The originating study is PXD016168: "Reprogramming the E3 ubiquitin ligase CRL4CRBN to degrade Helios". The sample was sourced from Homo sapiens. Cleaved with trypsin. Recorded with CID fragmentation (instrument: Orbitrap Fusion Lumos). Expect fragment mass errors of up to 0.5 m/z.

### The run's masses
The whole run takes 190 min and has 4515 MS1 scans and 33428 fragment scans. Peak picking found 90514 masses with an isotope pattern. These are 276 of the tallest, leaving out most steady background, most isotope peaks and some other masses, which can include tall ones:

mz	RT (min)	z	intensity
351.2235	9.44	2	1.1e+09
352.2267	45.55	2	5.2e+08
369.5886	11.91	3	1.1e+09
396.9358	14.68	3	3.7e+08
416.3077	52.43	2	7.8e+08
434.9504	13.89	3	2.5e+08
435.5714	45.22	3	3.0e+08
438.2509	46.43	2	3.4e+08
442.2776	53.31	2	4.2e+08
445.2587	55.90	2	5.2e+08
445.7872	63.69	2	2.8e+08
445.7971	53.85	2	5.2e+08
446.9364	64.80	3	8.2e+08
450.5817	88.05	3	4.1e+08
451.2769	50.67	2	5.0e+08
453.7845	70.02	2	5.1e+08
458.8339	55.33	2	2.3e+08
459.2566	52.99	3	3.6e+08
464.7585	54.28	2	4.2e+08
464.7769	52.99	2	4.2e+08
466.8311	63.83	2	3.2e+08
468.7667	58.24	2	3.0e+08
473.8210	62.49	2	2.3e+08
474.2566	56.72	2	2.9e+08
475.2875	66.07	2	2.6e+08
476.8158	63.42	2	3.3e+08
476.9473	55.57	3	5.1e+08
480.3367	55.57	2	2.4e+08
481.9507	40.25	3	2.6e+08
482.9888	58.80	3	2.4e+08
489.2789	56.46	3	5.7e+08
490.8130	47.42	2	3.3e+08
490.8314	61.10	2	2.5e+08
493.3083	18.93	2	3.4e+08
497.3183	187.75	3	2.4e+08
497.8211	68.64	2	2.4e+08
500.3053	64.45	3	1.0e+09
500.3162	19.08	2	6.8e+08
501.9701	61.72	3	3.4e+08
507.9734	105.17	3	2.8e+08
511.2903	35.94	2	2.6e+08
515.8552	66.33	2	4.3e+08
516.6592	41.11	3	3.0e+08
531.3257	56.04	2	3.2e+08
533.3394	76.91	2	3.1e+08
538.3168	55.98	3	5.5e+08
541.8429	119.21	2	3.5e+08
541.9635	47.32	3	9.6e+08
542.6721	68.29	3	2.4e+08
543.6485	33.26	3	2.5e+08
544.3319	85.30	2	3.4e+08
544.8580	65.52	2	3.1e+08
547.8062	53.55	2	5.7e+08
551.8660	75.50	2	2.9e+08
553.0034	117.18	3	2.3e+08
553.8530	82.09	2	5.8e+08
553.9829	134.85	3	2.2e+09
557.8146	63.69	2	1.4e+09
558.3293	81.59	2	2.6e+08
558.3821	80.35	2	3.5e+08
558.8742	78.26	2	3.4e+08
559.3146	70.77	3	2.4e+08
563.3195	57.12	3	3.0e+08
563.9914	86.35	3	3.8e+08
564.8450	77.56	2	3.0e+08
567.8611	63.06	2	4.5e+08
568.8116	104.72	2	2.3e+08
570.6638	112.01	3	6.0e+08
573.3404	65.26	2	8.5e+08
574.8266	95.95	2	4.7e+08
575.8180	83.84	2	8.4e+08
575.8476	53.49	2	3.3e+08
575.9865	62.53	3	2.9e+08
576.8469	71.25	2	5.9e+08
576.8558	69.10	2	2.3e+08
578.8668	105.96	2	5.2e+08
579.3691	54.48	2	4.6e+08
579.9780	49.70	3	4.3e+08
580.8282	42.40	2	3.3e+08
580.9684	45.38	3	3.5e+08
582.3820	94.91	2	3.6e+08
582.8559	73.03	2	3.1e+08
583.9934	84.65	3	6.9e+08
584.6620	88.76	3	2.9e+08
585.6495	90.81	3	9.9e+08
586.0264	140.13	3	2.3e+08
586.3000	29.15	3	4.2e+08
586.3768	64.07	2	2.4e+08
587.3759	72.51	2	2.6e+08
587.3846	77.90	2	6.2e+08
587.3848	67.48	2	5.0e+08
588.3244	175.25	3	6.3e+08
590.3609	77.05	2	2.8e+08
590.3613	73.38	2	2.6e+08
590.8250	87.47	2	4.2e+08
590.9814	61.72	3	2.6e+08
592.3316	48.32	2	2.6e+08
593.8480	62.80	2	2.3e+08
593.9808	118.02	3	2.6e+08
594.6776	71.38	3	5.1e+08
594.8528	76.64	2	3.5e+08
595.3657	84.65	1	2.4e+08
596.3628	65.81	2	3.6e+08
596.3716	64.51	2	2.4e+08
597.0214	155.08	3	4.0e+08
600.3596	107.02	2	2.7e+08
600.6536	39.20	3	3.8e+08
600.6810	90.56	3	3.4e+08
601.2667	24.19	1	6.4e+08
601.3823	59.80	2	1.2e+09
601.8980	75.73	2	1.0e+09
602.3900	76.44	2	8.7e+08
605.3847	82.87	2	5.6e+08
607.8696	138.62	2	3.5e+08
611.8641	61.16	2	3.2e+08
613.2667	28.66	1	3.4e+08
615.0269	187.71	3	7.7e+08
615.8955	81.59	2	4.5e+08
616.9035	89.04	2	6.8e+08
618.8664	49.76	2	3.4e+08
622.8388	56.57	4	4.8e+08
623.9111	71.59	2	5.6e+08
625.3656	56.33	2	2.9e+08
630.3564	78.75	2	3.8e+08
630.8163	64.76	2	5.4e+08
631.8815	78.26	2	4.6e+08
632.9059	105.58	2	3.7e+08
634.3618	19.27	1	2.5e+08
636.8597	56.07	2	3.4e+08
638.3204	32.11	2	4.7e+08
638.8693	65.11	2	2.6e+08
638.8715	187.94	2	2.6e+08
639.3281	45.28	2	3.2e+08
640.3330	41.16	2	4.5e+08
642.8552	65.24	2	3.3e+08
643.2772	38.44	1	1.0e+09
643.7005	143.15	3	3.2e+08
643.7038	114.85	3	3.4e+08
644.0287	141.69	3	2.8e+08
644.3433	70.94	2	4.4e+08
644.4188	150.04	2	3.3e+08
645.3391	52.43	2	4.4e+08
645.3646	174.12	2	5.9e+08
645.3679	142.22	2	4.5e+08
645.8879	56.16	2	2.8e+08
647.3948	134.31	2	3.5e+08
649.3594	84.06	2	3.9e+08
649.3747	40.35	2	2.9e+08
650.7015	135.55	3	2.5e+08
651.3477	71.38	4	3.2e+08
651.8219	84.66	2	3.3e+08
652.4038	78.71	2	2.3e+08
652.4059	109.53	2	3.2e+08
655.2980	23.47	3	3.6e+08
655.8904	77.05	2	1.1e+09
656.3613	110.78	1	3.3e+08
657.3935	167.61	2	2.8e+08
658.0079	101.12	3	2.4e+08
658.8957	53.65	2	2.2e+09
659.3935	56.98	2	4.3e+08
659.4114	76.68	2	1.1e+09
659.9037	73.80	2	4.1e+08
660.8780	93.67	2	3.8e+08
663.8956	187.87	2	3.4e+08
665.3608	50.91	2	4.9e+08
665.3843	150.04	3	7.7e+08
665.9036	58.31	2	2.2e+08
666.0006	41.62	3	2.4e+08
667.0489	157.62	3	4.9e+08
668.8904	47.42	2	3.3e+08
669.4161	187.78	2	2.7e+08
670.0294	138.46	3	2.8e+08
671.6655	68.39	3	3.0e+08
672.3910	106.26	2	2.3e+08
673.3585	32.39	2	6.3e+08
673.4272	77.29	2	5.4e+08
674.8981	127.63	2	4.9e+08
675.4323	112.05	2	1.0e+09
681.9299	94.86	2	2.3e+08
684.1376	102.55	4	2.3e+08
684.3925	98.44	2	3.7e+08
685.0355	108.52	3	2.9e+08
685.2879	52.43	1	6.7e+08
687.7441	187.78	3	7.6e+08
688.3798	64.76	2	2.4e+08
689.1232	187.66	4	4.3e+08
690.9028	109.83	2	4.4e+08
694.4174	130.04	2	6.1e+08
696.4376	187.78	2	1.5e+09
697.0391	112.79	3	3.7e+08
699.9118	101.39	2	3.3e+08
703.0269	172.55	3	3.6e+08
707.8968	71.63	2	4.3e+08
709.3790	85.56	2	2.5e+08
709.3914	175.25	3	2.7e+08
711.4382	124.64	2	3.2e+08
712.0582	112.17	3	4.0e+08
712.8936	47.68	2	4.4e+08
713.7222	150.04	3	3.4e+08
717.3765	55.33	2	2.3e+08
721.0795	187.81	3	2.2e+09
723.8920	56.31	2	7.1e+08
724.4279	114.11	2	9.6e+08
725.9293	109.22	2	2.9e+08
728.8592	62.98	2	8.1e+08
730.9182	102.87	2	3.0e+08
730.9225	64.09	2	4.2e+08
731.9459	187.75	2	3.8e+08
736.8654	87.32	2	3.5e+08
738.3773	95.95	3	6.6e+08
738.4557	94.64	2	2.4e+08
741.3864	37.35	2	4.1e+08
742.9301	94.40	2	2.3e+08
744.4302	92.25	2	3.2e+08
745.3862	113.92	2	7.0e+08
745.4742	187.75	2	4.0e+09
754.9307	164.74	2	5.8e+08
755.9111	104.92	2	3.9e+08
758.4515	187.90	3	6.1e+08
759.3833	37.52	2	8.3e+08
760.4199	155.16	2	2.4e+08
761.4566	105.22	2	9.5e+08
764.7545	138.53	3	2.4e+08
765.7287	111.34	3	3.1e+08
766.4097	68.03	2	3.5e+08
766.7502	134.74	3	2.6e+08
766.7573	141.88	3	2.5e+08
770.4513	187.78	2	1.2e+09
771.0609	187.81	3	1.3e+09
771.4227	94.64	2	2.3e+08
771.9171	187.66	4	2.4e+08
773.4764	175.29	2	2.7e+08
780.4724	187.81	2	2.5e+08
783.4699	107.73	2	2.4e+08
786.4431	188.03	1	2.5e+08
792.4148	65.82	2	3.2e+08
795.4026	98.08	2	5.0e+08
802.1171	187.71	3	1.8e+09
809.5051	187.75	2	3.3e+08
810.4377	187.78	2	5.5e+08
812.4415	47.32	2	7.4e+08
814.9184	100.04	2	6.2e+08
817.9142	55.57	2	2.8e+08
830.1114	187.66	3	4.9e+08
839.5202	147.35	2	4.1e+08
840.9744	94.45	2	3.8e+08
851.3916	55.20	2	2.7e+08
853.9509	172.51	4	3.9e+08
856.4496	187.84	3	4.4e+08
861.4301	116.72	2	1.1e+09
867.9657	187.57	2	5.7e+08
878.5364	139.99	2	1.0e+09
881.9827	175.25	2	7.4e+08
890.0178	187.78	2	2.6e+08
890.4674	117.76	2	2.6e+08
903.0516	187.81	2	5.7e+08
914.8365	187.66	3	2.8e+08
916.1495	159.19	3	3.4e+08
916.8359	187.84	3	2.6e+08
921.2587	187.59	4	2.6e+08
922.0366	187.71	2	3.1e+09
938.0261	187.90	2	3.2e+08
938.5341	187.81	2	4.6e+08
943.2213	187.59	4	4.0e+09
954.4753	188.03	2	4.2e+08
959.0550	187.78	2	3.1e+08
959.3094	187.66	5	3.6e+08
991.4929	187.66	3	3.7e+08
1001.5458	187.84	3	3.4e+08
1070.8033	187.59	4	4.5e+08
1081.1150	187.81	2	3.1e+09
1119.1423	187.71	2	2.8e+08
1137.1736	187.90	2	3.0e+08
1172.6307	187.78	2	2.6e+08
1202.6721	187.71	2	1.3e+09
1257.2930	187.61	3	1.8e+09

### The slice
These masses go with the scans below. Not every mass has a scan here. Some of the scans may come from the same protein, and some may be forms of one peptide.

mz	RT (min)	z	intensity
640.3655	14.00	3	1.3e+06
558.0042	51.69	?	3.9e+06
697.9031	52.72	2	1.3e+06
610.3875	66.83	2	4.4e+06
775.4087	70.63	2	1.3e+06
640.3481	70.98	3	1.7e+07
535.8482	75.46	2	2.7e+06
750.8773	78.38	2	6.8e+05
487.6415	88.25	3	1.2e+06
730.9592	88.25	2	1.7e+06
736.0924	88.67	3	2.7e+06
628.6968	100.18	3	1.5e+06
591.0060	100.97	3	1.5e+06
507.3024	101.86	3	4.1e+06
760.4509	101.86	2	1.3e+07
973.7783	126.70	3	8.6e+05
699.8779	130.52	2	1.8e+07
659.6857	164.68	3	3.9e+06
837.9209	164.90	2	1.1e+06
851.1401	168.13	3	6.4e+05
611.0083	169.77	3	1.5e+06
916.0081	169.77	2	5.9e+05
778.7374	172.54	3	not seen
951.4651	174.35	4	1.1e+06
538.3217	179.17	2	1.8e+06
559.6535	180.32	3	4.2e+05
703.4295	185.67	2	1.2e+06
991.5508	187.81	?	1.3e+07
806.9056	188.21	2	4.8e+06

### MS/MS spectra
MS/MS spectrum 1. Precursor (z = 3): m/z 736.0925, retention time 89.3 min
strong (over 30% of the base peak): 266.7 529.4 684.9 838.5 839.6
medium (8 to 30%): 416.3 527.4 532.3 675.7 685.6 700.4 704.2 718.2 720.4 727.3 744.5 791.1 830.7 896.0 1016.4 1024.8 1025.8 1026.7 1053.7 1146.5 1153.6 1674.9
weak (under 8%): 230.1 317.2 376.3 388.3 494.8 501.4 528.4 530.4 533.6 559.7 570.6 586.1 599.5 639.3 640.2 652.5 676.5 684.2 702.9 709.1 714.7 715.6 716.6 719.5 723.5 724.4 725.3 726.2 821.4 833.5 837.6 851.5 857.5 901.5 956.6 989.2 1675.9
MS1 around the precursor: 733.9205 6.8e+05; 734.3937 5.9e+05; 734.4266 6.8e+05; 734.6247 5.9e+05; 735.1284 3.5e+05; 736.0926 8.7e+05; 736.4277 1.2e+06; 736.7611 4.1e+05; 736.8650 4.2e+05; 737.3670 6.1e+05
Assignments:
y2 +K[TMT6plex]R: 532.3
y2++: 266.7
y4 +PD: 744.5
y5 +L: 857.5
y6 +V: 956.6
y7 +P: 1053.7
y7++: 527.4
y9++ +GS: 599.5
y11++ +GN: 684.9
y13++ +PD: 791.1
y14++ +P: 839.6
y15++ +L: 896.0
b1 +[TMT6plex]-S: 317.2
b2 +V: 416.3
b3 +L: 529.4
b5 +PP: 723.5
b6 +D: 838.5
b10: 1153.6
b12++ +PV: 675.7
b15 +LPD: 1674.9
b16++ +K[TMT6plex]: 1016.4
y14-H2O++: 830.7
a2: 388.3
a3: 501.4
b3 iso1: 530.4
b15 iso1: 1675.9
Leading candidate: [TMT6plex]-SVLPPDGNGSPVLPDK[TMT6plex]R (0.99)

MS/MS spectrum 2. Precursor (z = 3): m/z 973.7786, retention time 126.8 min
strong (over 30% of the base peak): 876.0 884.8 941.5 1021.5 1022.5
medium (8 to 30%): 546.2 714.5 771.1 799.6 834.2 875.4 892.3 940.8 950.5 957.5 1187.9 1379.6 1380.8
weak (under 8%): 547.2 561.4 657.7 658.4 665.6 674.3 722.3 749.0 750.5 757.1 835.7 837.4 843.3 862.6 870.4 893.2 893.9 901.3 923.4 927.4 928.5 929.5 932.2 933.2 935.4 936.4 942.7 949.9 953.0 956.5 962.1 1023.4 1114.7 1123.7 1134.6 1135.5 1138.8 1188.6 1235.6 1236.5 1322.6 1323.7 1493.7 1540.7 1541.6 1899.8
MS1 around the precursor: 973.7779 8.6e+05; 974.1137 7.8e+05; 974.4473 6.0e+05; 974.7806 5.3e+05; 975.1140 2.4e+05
Assignments:
y4: 546.2
y5 +Q: 674.3
y6 +Y: 837.4
y8 +PS: 1021.5
y9 +I: 1134.6
y10 +T: 1235.6
y11 +S: 1322.6
y12 +G: 1379.6
b9++: 657.7
b10++ +L: 714.5
b11 +I: 1540.7
b11++: 771.1
b12++ +G: 799.6
b18++: 1123.7
b19++ +Q: 1187.9
y21-H3PO4++: 1188.6
b12-H3PO4++: 750.5
b13-H2O++: 834.2
b19-H3PO4++: 1138.8
b14-H2O++ or b14-NH3++: 884.8
y4 iso1: 547.2
y8 iso1: 1022.5
y9 iso1: 1135.5
y10 iso1: 1236.5
y11 iso1: 1323.7
y12 iso1: 1380.8
Leading candidate: [TMT6plex]-ESSHNSS[Phospho]FELIGSTIPSYQPC[Carbamidomethyl]NR (0.40) or [TMT6plex]-ESSHNS[Phospho]SFELIGSTIPSYQPC[Carbamidomethyl]NR (0.35) or [TMT6plex]-ESS[Phospho]HNSSFELIGSTIPSYQPC[Carbamidomethyl]NR (0.15) or [TMT6plex]-ES[Phospho]SHNSSFELIGSTIPSYQPC[Carbamidomethyl]NR (0.10)
The peaks do not settle the modification site.

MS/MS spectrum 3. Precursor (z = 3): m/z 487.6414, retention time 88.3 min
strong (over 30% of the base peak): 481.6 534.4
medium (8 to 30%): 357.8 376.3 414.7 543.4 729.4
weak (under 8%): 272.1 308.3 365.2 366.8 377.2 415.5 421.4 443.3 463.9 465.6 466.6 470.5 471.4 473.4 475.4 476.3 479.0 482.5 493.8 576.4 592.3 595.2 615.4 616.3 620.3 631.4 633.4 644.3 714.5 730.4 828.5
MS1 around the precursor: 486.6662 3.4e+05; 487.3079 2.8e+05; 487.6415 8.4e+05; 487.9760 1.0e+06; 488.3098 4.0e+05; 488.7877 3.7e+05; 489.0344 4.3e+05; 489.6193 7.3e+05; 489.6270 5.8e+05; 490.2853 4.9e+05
Assignments:
y1 +K[TMT6plex]: 376.3
y2 +V: 475.4
y3 +T: 576.4
y4 +G: 633.4
y5++ +V: 366.8
b5: 729.4
b5++: 365.2
b6 +V: 828.5
b7++ +G: 443.3
b8++ +T: 493.8
b9++ +V: 543.4
y4-H2O: 615.4
y5-H2O: 714.5
y5-H2O++: 357.8
y7-H2O++: 463.9
b9-H2O++: 534.4
prec-H2O+++: 481.6
y1 iso1: 377.2
y2 iso1: 476.3
b5 iso1: 730.4
Leading candidate: [TMT6plex]-ADTVIVGTVK[TMT6plex] (0.99)

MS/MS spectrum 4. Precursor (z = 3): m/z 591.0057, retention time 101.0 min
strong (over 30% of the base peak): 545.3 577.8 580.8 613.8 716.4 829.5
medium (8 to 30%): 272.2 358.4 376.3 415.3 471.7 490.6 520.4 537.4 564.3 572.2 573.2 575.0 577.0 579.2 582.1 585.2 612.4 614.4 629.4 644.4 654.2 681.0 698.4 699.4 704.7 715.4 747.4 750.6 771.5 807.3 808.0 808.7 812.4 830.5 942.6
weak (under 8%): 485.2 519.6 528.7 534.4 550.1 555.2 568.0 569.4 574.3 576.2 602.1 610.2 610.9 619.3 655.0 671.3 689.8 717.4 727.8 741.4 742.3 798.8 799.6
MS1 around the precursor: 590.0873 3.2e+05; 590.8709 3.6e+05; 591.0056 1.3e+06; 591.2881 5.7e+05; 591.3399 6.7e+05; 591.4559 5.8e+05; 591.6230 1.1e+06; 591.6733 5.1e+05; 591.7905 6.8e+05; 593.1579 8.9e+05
Assignments:
y2 +PR: 272.2
y4 +GR: 485.2
y6 +GS: 629.4
y7 +S: 716.4
y11++: 564.3
y12++ +V: 613.8
y13++ +D: 671.3
b3 +[TMT6plex]-SLD: 545.3
b4 +V: 644.4
b5 +A: 715.4
b13++: 750.6
y6-NH3: 612.4
y7-NH3: 699.4
b13-H2O++: 741.4
y8++ or b6++: 415.3
y9++ or b7++: 471.7
y5 or b9++: 572.2
y7-H2O or b5-NH3: 698.4
b6-NH3 or y8-NH3: 812.4
y8 or b6: 829.5
y9 or b7: 942.6
prec-H2O+++: 585.2
y7 iso1: 717.4
Leading candidate: [TMT6plex]-SLDVANIISGSGRPR (0.99)

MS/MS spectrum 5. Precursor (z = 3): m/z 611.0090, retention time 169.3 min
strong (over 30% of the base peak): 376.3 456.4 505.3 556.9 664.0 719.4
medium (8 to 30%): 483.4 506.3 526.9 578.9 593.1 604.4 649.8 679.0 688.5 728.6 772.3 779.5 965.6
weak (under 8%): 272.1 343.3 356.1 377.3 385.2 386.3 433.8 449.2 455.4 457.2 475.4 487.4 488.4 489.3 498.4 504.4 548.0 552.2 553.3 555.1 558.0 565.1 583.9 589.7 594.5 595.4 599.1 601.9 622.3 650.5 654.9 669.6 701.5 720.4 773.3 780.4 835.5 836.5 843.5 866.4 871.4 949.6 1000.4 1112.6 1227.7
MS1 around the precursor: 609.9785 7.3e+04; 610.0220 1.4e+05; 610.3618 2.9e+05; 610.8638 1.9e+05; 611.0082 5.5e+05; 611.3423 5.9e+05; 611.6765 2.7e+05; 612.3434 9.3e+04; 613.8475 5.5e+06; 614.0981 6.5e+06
Assignments:
y1 +K[TMT6plex]: 376.3
y2 +E: 505.3
y3 +V: 604.4
y4 +D: 719.4
y5 +M[Oxidation]: 866.4
y5++: 433.8
y6++ +W: 526.9
y9++ +PPE: 688.5
b1 +[TMT6plex]-L: 343.3
b2 +L: 456.4
b3 +P: 553.3
b4 +P: 650.5
b5 +E: 779.5
b6 +W: 965.6
b6++: 483.4
b7 +M[Oxidation]: 1112.6
b7++: 556.9
b8 +D: 1227.7
b9++ +V: 664.0
b10++ +E: 728.6
y2-H2O: 487.4
y4-H2O: 701.5
b9-H2O++: 654.9
y1 iso1: 377.3
b2 iso1: 457.2
y2 iso1: 506.3
y4 iso1: 720.4
b5 iso1: 780.4
Leading candidate: [TMT6plex]-LLPPEWM[Oxidation]DVEK[TMT6plex] (0.99)

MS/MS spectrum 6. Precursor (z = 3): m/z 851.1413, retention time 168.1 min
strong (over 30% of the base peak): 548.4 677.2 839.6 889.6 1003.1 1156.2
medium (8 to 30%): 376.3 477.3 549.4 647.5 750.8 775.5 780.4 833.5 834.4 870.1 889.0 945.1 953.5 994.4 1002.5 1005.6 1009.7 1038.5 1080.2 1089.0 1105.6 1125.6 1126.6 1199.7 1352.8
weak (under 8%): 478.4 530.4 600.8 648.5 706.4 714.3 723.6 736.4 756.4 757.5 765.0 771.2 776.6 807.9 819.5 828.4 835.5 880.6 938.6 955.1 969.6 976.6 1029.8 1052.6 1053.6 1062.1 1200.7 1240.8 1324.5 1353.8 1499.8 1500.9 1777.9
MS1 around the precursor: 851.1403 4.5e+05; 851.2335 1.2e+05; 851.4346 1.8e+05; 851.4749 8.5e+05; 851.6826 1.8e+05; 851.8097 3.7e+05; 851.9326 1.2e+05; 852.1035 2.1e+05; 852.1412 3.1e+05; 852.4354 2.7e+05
Assignments:
y1 +K[TMT6plex]: 376.3
y2 +T: 477.3
y3 +A: 548.4
y4 +V: 647.5
y5 +Q: 775.5
y6 +Y: 938.6
y7 +N: 1052.6
y8 +F: 1199.7
b7: 969.6
b9 +GV: 1125.6
b11 +NI: 1352.8
b11++: 677.2
b12 +F: 1499.8
b12++: 750.8
b14++ +NY: 889.0
b16++ +QV: 1002.5
b17++ +A: 1038.5
b18++ +T: 1089.0
y3-H2O: 530.4
y2 iso1: 478.4
y3 iso1: 549.4
y4 iso1: 648.5
y5 iso1: 776.6
y8 iso1: 1200.7
b11 iso1: 1353.8
Leading candidate: [TMT6plex]-LGVNNNQGVNIFNYQVATK[TMT6plex] (0.99)

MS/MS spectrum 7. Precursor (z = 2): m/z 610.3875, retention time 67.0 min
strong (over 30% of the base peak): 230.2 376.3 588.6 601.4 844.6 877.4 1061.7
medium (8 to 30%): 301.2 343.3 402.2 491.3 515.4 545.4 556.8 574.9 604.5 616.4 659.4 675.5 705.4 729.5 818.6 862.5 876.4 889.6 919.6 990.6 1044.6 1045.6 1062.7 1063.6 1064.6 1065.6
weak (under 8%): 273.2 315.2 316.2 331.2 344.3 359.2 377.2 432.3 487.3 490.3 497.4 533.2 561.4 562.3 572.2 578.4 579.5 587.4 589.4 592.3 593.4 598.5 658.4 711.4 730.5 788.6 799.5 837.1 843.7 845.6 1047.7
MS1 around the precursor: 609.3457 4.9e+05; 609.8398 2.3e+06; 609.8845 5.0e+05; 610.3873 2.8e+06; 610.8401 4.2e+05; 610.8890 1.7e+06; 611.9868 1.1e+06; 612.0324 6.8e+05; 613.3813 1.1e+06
Assignments:
y1 +K[TMT6plex]: 376.3
y2 +D: 491.3
y3 +I: 604.5
y4 +T: 705.4
y5 +L: 818.6
y6 +T: 919.6
b1 +[TMT6plex]-A: 301.2
b2 +T: 402.2
b3 +L: 515.4
b4 +T: 616.4
b5 +I: 729.5
b6 +D: 844.6
y3-NH3: 587.4
b3-H2O: 497.4
b4-H2O: 598.5
b5-H2O: 711.4
a1: 273.2
a3: 487.3
prec-H2O++: 601.4
y1 iso1: 377.2
b5 iso1: 730.5
b6 iso1: 845.6
Leading candidate: [TMT6plex]-ATLTIDK[TMT6plex] (0.70) or [TMT6plex]-TTLALDK[TMT6plex] (0.30)
The evidence is split between these peptides.

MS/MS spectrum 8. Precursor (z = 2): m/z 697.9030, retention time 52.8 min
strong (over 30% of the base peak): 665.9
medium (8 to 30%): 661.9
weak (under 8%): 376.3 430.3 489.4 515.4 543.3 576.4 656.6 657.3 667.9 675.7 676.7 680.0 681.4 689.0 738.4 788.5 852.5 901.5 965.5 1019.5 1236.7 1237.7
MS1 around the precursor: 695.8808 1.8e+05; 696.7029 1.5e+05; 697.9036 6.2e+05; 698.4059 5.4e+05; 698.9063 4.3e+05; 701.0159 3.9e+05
Assignments:
y1 +K[TMT6plex]: 376.3
y2 +I: 489.4
y3 +S: 576.4
b2 +[TMT6plex]-AE: 430.3
b3 +I: 543.3
b7: 1019.5
a3: 515.4
prec-H2O++: 689.0
Leading candidate: [TMT6plex]-AEIM[Oxidation]ESIK[TMT6plex] (0.90)

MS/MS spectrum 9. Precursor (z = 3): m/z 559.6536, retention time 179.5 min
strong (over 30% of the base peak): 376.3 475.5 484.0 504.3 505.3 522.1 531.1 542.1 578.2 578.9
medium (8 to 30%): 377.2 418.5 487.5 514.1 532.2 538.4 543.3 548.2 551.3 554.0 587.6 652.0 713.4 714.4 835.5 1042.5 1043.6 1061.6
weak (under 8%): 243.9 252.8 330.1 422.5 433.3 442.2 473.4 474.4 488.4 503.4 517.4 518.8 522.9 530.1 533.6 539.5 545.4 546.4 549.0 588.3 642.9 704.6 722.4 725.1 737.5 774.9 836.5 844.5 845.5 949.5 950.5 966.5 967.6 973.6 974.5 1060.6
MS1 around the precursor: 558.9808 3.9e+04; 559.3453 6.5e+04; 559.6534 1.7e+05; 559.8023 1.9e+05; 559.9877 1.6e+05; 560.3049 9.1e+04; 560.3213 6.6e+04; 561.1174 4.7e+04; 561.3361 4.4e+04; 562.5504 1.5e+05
Assignments:
y1 +K[TMT6plex]: 376.3
y2 +Q: 504.3
y4 +SL: 704.6
b4: 713.4
b5 +M: 844.5
b6 +E: 973.6
b6++: 487.5
b7 +S: 1060.6
b7++: 531.1
b8++ +L: 587.6
b7-H2O: 1042.5
b7-H2O++: 522.1
b8-H2O++: 578.2
prec-H2O+++: 554.0
y2 iso1: 505.3
Leading candidate: [TMT6plex]-PWTVMESLQK[TMT6plex] (0.99)

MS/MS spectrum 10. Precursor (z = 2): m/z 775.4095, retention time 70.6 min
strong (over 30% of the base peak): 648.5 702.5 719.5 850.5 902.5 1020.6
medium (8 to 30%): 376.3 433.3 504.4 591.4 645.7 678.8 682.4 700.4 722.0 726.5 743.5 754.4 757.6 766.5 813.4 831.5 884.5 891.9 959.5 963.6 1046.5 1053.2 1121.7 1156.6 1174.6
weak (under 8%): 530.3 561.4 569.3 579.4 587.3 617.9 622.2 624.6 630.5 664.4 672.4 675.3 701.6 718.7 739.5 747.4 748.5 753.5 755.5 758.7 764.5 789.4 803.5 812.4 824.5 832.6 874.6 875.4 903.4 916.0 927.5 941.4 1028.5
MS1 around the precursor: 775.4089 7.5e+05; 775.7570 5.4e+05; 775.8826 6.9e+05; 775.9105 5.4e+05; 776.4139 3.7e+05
Assignments:
y1 +K[TMT6plex]: 376.3
y2 +Q: 504.4
y3 +S: 591.4
y4 +G: 648.5
y5 +A: 719.5
y6 +M: 850.5
y7 +L: 963.6
y8 +G: 1020.6
y9 +T: 1121.7
y9++: 561.4
y10++ +L: 617.9
b5: 530.3
b6 +G: 587.3
b7 +L: 700.4
b8 +M: 831.5
b9 +A: 902.5
b10 +G: 959.5
b11 +S: 1046.5
b12 +Q: 1174.6
y4-H2O: 630.5
b6-H2O: 569.3
b8-H2O: 813.4
b9-H2O: 884.5
b10-H2O: 941.4
b11-H2O: 1028.5
b12-H2O: 1156.6
a7: 672.4
a8: 803.5
b7-H2O or y11++: 682.4
prec-H2O++: 766.5
b7 iso1: 701.6
b9 iso1: 903.4
Leading candidate: GEELTGLMAGSQK[TMT6plex] (0.99)

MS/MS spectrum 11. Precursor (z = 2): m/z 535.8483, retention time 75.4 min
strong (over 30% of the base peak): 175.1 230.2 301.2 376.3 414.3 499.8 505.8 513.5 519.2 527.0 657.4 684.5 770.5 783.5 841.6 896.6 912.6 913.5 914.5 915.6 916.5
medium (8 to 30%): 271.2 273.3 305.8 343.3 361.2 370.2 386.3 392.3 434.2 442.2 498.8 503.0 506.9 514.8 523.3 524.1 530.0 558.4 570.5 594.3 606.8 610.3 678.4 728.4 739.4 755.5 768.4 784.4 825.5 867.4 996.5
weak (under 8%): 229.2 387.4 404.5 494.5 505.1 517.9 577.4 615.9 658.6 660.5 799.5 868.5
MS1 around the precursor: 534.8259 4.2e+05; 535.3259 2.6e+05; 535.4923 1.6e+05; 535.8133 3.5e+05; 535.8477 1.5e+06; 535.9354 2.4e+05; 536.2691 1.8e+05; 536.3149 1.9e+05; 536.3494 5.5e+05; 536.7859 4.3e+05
Assignments:
y1 +R: 175.1
y5: 558.4
y6 +V: 657.4
y7 +I: 770.5
b1 +[TMT6plex]-A: 301.2
b2 +I: 414.3
b3 +V: 513.5
b4 +G: 570.5
b5 +N: 684.5
b6 +V: 783.5
b7 +L: 896.6
y2-NH3: 271.2
y3-NH3: 370.2
a1: 273.3
a2: 386.3
a6: 755.5
prec-H2O++: 527.0
y6 iso1: 658.6
b6 iso1: 784.4
Leading candidate: [TMT6plex]-AIVGNVLR (0.99)

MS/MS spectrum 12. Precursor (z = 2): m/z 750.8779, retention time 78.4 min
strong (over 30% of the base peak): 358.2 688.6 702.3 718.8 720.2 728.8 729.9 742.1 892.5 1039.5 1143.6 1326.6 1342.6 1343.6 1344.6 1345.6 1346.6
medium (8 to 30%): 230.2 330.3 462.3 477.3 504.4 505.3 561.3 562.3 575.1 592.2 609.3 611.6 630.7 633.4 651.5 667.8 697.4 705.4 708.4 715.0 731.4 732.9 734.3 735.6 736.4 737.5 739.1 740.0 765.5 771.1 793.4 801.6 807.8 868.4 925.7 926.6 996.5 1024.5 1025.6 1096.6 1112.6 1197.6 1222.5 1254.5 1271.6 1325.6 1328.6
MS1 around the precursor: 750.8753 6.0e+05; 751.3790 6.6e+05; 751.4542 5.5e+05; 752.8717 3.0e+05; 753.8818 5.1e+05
Assignments:
y4: 462.3
y5 +F: 609.3
y6 +V: 708.4
y7 +C[Carbamidomethyl]: 868.4
y8 +Q: 996.5
y9 +F: 1143.6
b1 +[TMT6plex]-Q: 358.2
b2 +F: 505.3
b3 +Q: 633.4
b4 +C[Carbamidomethyl]: 793.4
b5 +V: 892.5
b6 +F: 1039.5
b7 +G: 1096.6
b8 +T: 1197.6
b9 +E: 1326.6
y5-NH3: 592.2
a1: 330.3
a2: 477.3
a4: 765.5
prec-H2O++: 742.1
Leading candidate: [TMT6plex]-QFQC[Carbamidomethyl]VFGTER (0.99)

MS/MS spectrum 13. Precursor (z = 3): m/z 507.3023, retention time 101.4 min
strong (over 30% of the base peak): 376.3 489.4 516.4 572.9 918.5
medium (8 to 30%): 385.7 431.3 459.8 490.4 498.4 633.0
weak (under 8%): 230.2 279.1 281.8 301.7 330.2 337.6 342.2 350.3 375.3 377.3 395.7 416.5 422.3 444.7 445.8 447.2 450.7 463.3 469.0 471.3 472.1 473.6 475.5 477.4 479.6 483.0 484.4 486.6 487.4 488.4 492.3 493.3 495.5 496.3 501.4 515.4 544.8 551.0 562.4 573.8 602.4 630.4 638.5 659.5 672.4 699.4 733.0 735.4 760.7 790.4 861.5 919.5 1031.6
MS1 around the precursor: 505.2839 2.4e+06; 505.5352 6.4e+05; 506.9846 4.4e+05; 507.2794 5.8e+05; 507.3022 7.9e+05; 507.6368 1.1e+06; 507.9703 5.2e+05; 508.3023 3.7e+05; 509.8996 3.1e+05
Assignments:
y1 +K[TMT6plex]: 376.3
y2 +L: 489.4
y3 +I: 602.4
y3++: 301.7
y4 +G: 659.5
y4++: 330.2
b5: 790.4
b5++: 395.7
b6 +A: 861.5
b6++: 431.3
b7 +G: 918.5
b7++: 459.8
b8 +I: 1031.6
b8++: 516.4
b9++ +L: 572.9
y2-H2O: 471.3
b3-NH3: 498.4
b7-H2O++: 450.7
y1 iso1: 377.3
y2 iso1: 490.4
b7 iso1: 919.5
Leading candidate: [TMT6plex]-ATIDC[Carbamidomethyl]AGILK[TMT6plex] (0.99)

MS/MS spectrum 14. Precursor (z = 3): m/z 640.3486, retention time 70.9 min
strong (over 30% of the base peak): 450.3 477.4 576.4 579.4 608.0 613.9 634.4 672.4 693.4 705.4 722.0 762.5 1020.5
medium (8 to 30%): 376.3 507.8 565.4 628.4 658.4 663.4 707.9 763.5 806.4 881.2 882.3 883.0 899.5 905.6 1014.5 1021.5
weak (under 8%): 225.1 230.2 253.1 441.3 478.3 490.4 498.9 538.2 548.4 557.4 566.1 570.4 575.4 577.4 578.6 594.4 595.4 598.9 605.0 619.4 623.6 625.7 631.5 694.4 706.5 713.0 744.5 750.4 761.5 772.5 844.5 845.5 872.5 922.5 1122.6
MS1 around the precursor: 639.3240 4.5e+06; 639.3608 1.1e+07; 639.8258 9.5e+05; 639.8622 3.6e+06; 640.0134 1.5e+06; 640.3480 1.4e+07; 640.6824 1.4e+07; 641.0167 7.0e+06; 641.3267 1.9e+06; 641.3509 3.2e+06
Assignments:
y1 +K[TMT6plex]: 376.3
y2 +T: 477.4
y3 +V: 576.4
y4 +E: 705.4
y5 +G: 762.5
y6 +H: 899.5
y6++: 450.3
y7 +D: 1014.5
y7++: 507.8
y8++ +V: 557.4
y9++ +I: 613.9
b4: 693.4
b5 +I: 806.4
b6 +V: 905.6
b7 +D: 1020.5
b8++ +H: 579.4
b9++ +G: 608.0
b10++ +E: 672.4
b11++ +V: 722.0
b12++ +T: 772.5
y5-H2O: 744.5
y8-H2O++: 548.4
b10-H2O++: 663.4
prec-H2O+++: 634.4
y2 iso1: 478.3
y3 iso1: 577.4
b4 iso1: 694.4
y4 iso1: 706.5
y5 iso1: 763.5
b7 iso1: 1021.5
Leading candidate: [TMT6plex]-SNFDIVDHGEVTK[TMT6plex] (0.99)

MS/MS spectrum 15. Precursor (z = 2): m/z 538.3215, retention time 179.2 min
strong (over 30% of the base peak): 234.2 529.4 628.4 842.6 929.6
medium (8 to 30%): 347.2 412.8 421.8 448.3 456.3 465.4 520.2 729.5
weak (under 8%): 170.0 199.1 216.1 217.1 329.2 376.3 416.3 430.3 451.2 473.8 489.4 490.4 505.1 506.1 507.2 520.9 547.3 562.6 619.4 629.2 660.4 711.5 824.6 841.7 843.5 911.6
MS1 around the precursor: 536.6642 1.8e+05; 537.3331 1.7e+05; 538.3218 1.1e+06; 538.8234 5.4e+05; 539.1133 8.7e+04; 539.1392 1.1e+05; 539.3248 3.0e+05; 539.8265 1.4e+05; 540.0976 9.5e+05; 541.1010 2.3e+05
Assignments:
y2 +SQ: 234.2
y3 +L: 347.2
y4 +T: 448.3
b3 +[TMT6plex]-WLV: 628.4
b4 +T: 729.5
b5 +L: 842.6
b6 +S: 929.6
y2-H2O: 216.1
y2-NH3: 217.1
y4-H2O: 430.3
b4-H2O: 711.5
b5-H2O: 824.6
b6-H2O: 911.6
b5 iso1: 843.5
Leading candidate: [TMT6plex]-WLVTLSQ (0.99)

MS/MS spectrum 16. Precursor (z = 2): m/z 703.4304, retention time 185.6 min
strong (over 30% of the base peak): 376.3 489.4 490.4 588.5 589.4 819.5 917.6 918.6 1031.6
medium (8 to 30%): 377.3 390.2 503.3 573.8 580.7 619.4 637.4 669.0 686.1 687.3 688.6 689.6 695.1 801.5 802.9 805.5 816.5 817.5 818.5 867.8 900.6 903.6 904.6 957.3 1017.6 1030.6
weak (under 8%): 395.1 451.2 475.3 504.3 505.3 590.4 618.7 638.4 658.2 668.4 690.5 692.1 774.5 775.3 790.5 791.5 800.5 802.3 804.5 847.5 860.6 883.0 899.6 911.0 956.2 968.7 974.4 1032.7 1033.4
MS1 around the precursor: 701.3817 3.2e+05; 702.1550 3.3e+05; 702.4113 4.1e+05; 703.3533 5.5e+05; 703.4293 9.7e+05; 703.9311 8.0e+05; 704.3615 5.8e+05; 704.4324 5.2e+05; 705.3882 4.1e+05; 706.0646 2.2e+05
Assignments:
y1 +K[TMT6plex]: 376.3
y2 +I: 489.4
y3 +V: 588.5
y5 +DI: 816.5
y6 +S: 903.6
b3 +LFE: 390.2
b4 +I: 503.3
b7 +SDI: 818.5
b8 +V: 917.6
b9 +I: 1030.6
b7-H2O: 800.5
b8-H2O: 899.6
a4: 475.3
a7: 790.5
y1 iso1: 377.3
Leading candidate: LFEISDIVIK[TMT6plex] (0.99)

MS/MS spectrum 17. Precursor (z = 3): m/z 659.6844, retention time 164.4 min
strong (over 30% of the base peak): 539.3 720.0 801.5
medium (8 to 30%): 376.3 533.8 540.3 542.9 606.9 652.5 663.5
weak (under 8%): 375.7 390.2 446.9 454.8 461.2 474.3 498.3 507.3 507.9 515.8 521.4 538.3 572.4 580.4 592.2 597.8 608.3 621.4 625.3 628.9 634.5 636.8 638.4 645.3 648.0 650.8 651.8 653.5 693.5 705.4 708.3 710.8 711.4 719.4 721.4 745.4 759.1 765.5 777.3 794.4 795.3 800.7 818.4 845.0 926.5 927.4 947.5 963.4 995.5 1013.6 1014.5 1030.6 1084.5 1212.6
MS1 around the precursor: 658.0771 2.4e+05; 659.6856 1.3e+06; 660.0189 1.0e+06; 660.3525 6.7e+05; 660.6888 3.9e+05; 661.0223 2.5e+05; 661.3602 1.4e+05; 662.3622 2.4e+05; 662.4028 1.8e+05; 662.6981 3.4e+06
Assignments:
y1 +K[TMT6plex]: 376.3
y2 +Y: 539.3
y3 +L: 652.5
y4 +L: 765.5
b3 +[TMT6plex]-EDF: 621.4
b4 +S: 708.3
b5 +S: 795.3
b6 +M: 926.5
b7++ +S: 507.3
b8 +A: 1084.5
b8++: 542.9
b9 +Q: 1212.6
b9++: 606.9
b10++ +L: 663.5
b11++ +L: 720.0
b12++ +Y: 801.5
b5-H2O: 777.3
b7-H2O: 995.5
b8-H2O++: 533.8
y2 iso1: 540.3
y3 iso1: 653.5
b6 iso1: 927.4
Leading candidate: [TMT6plex]-EDFSSMSAQLLYK[TMT6plex] (0.99)

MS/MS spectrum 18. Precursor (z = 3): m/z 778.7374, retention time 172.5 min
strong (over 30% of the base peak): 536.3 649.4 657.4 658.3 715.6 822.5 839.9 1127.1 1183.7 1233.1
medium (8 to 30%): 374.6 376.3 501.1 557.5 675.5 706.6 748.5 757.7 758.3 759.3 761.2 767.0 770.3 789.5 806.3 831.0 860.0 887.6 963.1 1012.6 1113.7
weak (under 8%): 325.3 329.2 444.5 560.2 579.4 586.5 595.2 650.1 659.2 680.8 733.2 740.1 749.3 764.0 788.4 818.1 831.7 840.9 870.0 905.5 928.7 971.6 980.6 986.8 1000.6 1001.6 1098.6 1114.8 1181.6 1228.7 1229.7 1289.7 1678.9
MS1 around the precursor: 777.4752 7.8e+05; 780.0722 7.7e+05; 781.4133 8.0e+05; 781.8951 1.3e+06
Assignments:
y4: 560.2
y5 +P: 657.4
y6 +T: 758.3
y7 +F: 905.5
y14++: 831.7
b1 +[TMT6plex]-V: 329.2
b4 +ASV: 586.5
b6 +SD: 788.4
b7 +V: 887.6
b8 +L: 1000.6
b8++: 501.1
b9 +L: 1113.7
b9++: 557.5
b10 +D: 1228.7
b12++ +NS: 715.6
b14++ +FT: 839.9
y14-H2O++: 822.5
b6-H2O: 770.3
b12-H2O++: 706.6
y5 iso1: 658.3
y6 iso1: 759.3
b9 iso1: 1114.8
Leading candidate: [TMT6plex]-VASVSDVLLDNSFTPPC[Carbamidomethyl]QR (0.99)

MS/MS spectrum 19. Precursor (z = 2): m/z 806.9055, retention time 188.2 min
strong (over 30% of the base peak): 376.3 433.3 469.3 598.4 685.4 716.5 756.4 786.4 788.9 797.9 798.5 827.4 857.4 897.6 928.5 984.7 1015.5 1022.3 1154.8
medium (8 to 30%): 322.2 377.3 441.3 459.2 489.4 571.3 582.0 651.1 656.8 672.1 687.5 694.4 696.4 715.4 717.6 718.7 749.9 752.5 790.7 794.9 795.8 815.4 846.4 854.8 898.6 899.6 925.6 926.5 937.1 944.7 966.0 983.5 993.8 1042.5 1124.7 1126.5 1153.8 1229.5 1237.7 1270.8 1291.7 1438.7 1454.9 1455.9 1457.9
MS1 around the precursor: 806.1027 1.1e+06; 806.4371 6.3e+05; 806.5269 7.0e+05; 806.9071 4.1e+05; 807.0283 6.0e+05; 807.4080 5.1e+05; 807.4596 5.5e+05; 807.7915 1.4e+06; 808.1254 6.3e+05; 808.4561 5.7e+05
Assignments: -
Leading candidate: none found

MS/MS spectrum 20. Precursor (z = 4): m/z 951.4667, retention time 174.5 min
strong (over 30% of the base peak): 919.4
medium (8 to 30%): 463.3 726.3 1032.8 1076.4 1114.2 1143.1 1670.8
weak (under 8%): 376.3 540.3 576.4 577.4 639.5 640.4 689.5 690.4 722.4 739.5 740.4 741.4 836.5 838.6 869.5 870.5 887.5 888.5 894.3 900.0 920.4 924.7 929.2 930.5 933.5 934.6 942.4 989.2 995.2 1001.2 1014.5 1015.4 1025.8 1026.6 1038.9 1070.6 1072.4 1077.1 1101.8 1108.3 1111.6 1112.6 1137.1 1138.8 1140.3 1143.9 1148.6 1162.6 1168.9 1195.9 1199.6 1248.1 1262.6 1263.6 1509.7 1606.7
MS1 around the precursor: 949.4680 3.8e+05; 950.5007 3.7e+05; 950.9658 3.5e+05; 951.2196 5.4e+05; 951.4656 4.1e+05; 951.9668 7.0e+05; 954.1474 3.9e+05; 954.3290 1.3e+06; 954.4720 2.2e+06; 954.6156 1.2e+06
Assignments:
y1 +K[TMT6plex]: 376.3
y2 +S: 463.3
y3 +I: 576.4
y4 +L: 689.5
b21++: 1248.1
y31-H2O+++: 1143.1
b6-H2O: 919.4
y3 iso1: 577.4
b6-H2O iso1: 920.4
Leading candidate: [TMT6plex]-ESESC[Carbamidomethyl]DC[Carbamidomethyl]LQ[Deamidated]GFQLTHSLGGGTGSGM[Oxidation]GTLLISK[TMT6plex] (0.35) or [TMT6plex]-ESESC[Carbamidomethyl]DC[Carbamidomethyl]LQGFQ[Deamidated]LTHSLGGGTGSGM[Oxidation]GTLLISK[TMT6plex] (0.30) or [TMT6plex]-ESESC[Carbamidomethyl]DC[Carbamidomethyl]LQGFQLTHSLGGGTGSGM[Oxidation]GTLLISK[TMT6plex] at M+1 (0.10)

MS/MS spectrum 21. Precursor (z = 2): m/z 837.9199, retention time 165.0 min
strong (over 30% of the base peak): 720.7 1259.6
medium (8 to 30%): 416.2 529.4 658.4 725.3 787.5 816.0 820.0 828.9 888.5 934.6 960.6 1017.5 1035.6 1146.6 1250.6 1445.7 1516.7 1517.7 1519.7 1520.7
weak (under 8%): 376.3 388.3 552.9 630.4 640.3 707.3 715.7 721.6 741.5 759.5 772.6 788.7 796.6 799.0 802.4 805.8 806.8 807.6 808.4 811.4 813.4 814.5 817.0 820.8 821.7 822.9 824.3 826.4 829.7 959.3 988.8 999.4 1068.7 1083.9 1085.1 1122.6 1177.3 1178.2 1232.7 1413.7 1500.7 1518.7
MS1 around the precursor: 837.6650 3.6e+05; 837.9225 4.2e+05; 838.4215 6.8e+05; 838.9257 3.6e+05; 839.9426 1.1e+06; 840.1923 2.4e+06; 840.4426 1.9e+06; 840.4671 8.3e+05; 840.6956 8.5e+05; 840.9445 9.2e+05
Assignments:
y6: 741.5
y7 +F: 888.5
y8 +E: 1017.5
y9 +E: 1146.6
y10 +L: 1259.6
b1 +[TMT6plex]-W: 416.2
b2 +L: 529.4
b3 +E: 658.4
b4 +E: 787.5
b5 +F: 934.6
b6 +T: 1035.6
b7 +S: 1122.6
b8 +Q: 1250.6
b9 +Y: 1413.7
b10 +S: 1500.7
y8-H2O: 999.4
b8-H2O: 1232.7
a1: 388.3
a3: 630.4
a4: 759.5
prec-H2O++: 828.9
b4 iso1: 788.7
Leading candidate: [TMT6plex]-WLEEFTSQYSR (0.99)

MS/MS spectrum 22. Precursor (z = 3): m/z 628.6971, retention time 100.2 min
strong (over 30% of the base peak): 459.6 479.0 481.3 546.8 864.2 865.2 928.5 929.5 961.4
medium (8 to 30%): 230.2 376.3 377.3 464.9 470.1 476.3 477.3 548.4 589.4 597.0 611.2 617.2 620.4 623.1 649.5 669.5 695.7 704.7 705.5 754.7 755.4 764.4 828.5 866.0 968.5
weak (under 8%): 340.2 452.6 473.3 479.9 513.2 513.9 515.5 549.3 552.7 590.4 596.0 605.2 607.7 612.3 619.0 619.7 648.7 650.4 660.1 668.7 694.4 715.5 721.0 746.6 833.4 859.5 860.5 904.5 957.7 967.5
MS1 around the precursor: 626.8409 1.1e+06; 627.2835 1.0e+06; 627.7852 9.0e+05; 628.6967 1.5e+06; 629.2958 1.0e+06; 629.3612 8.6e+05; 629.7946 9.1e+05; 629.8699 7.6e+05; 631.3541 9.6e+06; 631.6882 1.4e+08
Assignments:
y1 +K[TMT6plex]: 376.3
y5: 860.5
y6++ +G: 459.6
y9++ +SGE: 596.0
y10++ +F: 669.5
y11++ +A: 704.7
b2 +[TMT6plex]-FV: 476.3
b4 +AF: 694.4
b7 +SGE: 967.5
b10++ +GQS: 620.4
b12++ +LR: 755.4
y4-NH3: 715.5
prec-H2O+++: 623.1
Leading candidate: [TMT6plex]-FVAFSGEGQSLRK[TMT6plex] (0.99)

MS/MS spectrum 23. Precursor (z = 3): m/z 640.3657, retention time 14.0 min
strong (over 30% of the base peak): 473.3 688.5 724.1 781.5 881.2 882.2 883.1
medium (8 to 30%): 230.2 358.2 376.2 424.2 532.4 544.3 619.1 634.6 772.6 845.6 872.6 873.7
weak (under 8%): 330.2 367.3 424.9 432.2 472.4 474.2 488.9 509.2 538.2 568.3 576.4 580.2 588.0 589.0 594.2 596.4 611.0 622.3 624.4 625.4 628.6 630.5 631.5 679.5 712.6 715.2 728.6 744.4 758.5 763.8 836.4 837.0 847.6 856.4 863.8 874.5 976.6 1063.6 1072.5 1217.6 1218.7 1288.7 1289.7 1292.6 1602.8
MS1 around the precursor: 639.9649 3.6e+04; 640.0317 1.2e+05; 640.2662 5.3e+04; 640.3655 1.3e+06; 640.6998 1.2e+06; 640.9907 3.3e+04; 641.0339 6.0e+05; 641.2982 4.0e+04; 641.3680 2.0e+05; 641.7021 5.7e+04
Assignments:
y1 +K[TMT6plex]: 376.2
y2++ +K[TMT6plex]: 367.3
y3 +N: 847.6
y3++: 424.2
y4 +E: 976.6
y4++: 488.9
y5 +S: 1063.6
y5++: 532.4
y6++ +Q: 596.4
y8++ +PS: 688.5
y9++ +A: 724.1
y10++ +D: 781.5
b1 +[TMT6plex]-Q: 358.2
b2 +D: 473.3
b3 +A: 544.3
b6 +PSQ: 856.4
b7++ +S: 472.4
b8 +E: 1072.5
y8-H2O++: 679.5
a1: 330.2
b10++ or y10-H2O++: 772.6
prec-H2O+++: 634.6
b2 iso1: 474.2
Leading candidate: [TMT6plex]-QDAPSQSENK[TMT6plex]K[TMT6plex] (0.99)

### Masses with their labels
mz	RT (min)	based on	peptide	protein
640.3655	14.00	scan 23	[TMT6plex]-QDAPSQSENK[TMT6plex]K[TMT6plex]	NCAPH
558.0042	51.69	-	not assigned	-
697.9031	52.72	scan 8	[TMT6plex]-AEIM[Oxidation]ESIK[TMT6plex]	SMC1A
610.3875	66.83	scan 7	[TMT6plex]-ATLTIDK[TMT6plex] (uncertain)	SNAP47, if the peptide is right
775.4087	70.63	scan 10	GEELTGLMAGSQK[TMT6plex]	SNAP47
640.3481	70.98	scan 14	[TMT6plex]-SNFDIVDHGEVTK[TMT6plex]	POC1A
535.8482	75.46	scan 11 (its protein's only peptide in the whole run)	[TMT6plex]-AIVGNVLR	URGCP (rests on one peptide)
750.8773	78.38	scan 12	[TMT6plex]-QFQC[Carbamidomethyl]VFGTER	PARP10
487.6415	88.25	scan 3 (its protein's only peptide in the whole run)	[TMT6plex]-ADTVIVGTVK[TMT6plex]	TNFRSF8 (rests on one peptide)
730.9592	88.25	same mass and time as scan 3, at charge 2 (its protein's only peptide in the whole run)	[TMT6plex]-ADTVIVGTVK[TMT6plex]	TNFRSF8 (rests on one peptide)
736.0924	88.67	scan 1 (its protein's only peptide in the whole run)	[TMT6plex]-SVLPPDGNGSPVLPDK[TMT6plex]R	ARL6IP6 (rests on one peptide)
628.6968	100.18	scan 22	[TMT6plex]-FVAFSGEGQSLRK[TMT6plex]	UFD1
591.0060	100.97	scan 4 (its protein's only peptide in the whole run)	[TMT6plex]-SLDVANIISGSGRPR	HIRIP3 (rests on one peptide)
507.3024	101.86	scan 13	[TMT6plex]-ATIDC[Carbamidomethyl]AGILK[TMT6plex]	NFATC2
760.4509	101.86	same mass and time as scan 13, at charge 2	[TMT6plex]-ATIDC[Carbamidomethyl]AGILK[TMT6plex]	NFATC2
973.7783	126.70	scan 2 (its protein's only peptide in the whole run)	[TMT6plex]-ESSHNSS[Phospho]FELIGSTIPSYQPC[Carbamidomethyl]NR (site uncertain)	CLSPN (rests on one peptide)
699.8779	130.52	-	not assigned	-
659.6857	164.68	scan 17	[TMT6plex]-EDFSSMSAQLLYK[TMT6plex]	ANKFY1
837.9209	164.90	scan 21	[TMT6plex]-WLEEFTSQYSR	USP30
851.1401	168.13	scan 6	[TMT6plex]-LGVNNNQGVNIFNYQVATK[TMT6plex]	ANKFY1
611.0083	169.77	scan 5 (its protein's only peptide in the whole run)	[TMT6plex]-LLPPEWM[Oxidation]DVEK[TMT6plex]	GINS2 (rests on one peptide)
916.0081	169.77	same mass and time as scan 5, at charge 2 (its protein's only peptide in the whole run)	[TMT6plex]-LLPPEWM[Oxidation]DVEK[TMT6plex]	GINS2 (rests on one peptide)
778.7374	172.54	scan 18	[TMT6plex]-VASVSDVLLDNSFTPPC[Carbamidomethyl]QR	ACACA
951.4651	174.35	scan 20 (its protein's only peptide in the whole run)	[TMT6plex]-ESESC[Carbamidomethyl]DC[Carbamidomethyl]LQ[Deamidated]GFQLTHSLGGGTGSGM[Oxidation]GTLLISK[TMT6plex] (only a guess)	TUBB2A (or a close relative), if the peptide is right (rests on one peptide)
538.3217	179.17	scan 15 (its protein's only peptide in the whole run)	[TMT6plex]-WLVTLSQ	PTAR1 (rests on one peptide)
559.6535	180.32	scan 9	[TMT6plex]-PWTVMESLQK[TMT6plex]	DYNC1LI2
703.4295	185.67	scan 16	LFEISDIVIK[TMT6plex]	FARSB
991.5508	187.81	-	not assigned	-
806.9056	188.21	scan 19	not assigned	-

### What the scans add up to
- Scans 6 and 17: 2 peptides of Rabankyrin-5 (ANKFY1, Q9P2R3). These scans cover residues 200-212 and 1070-1088 of its 1169 residues.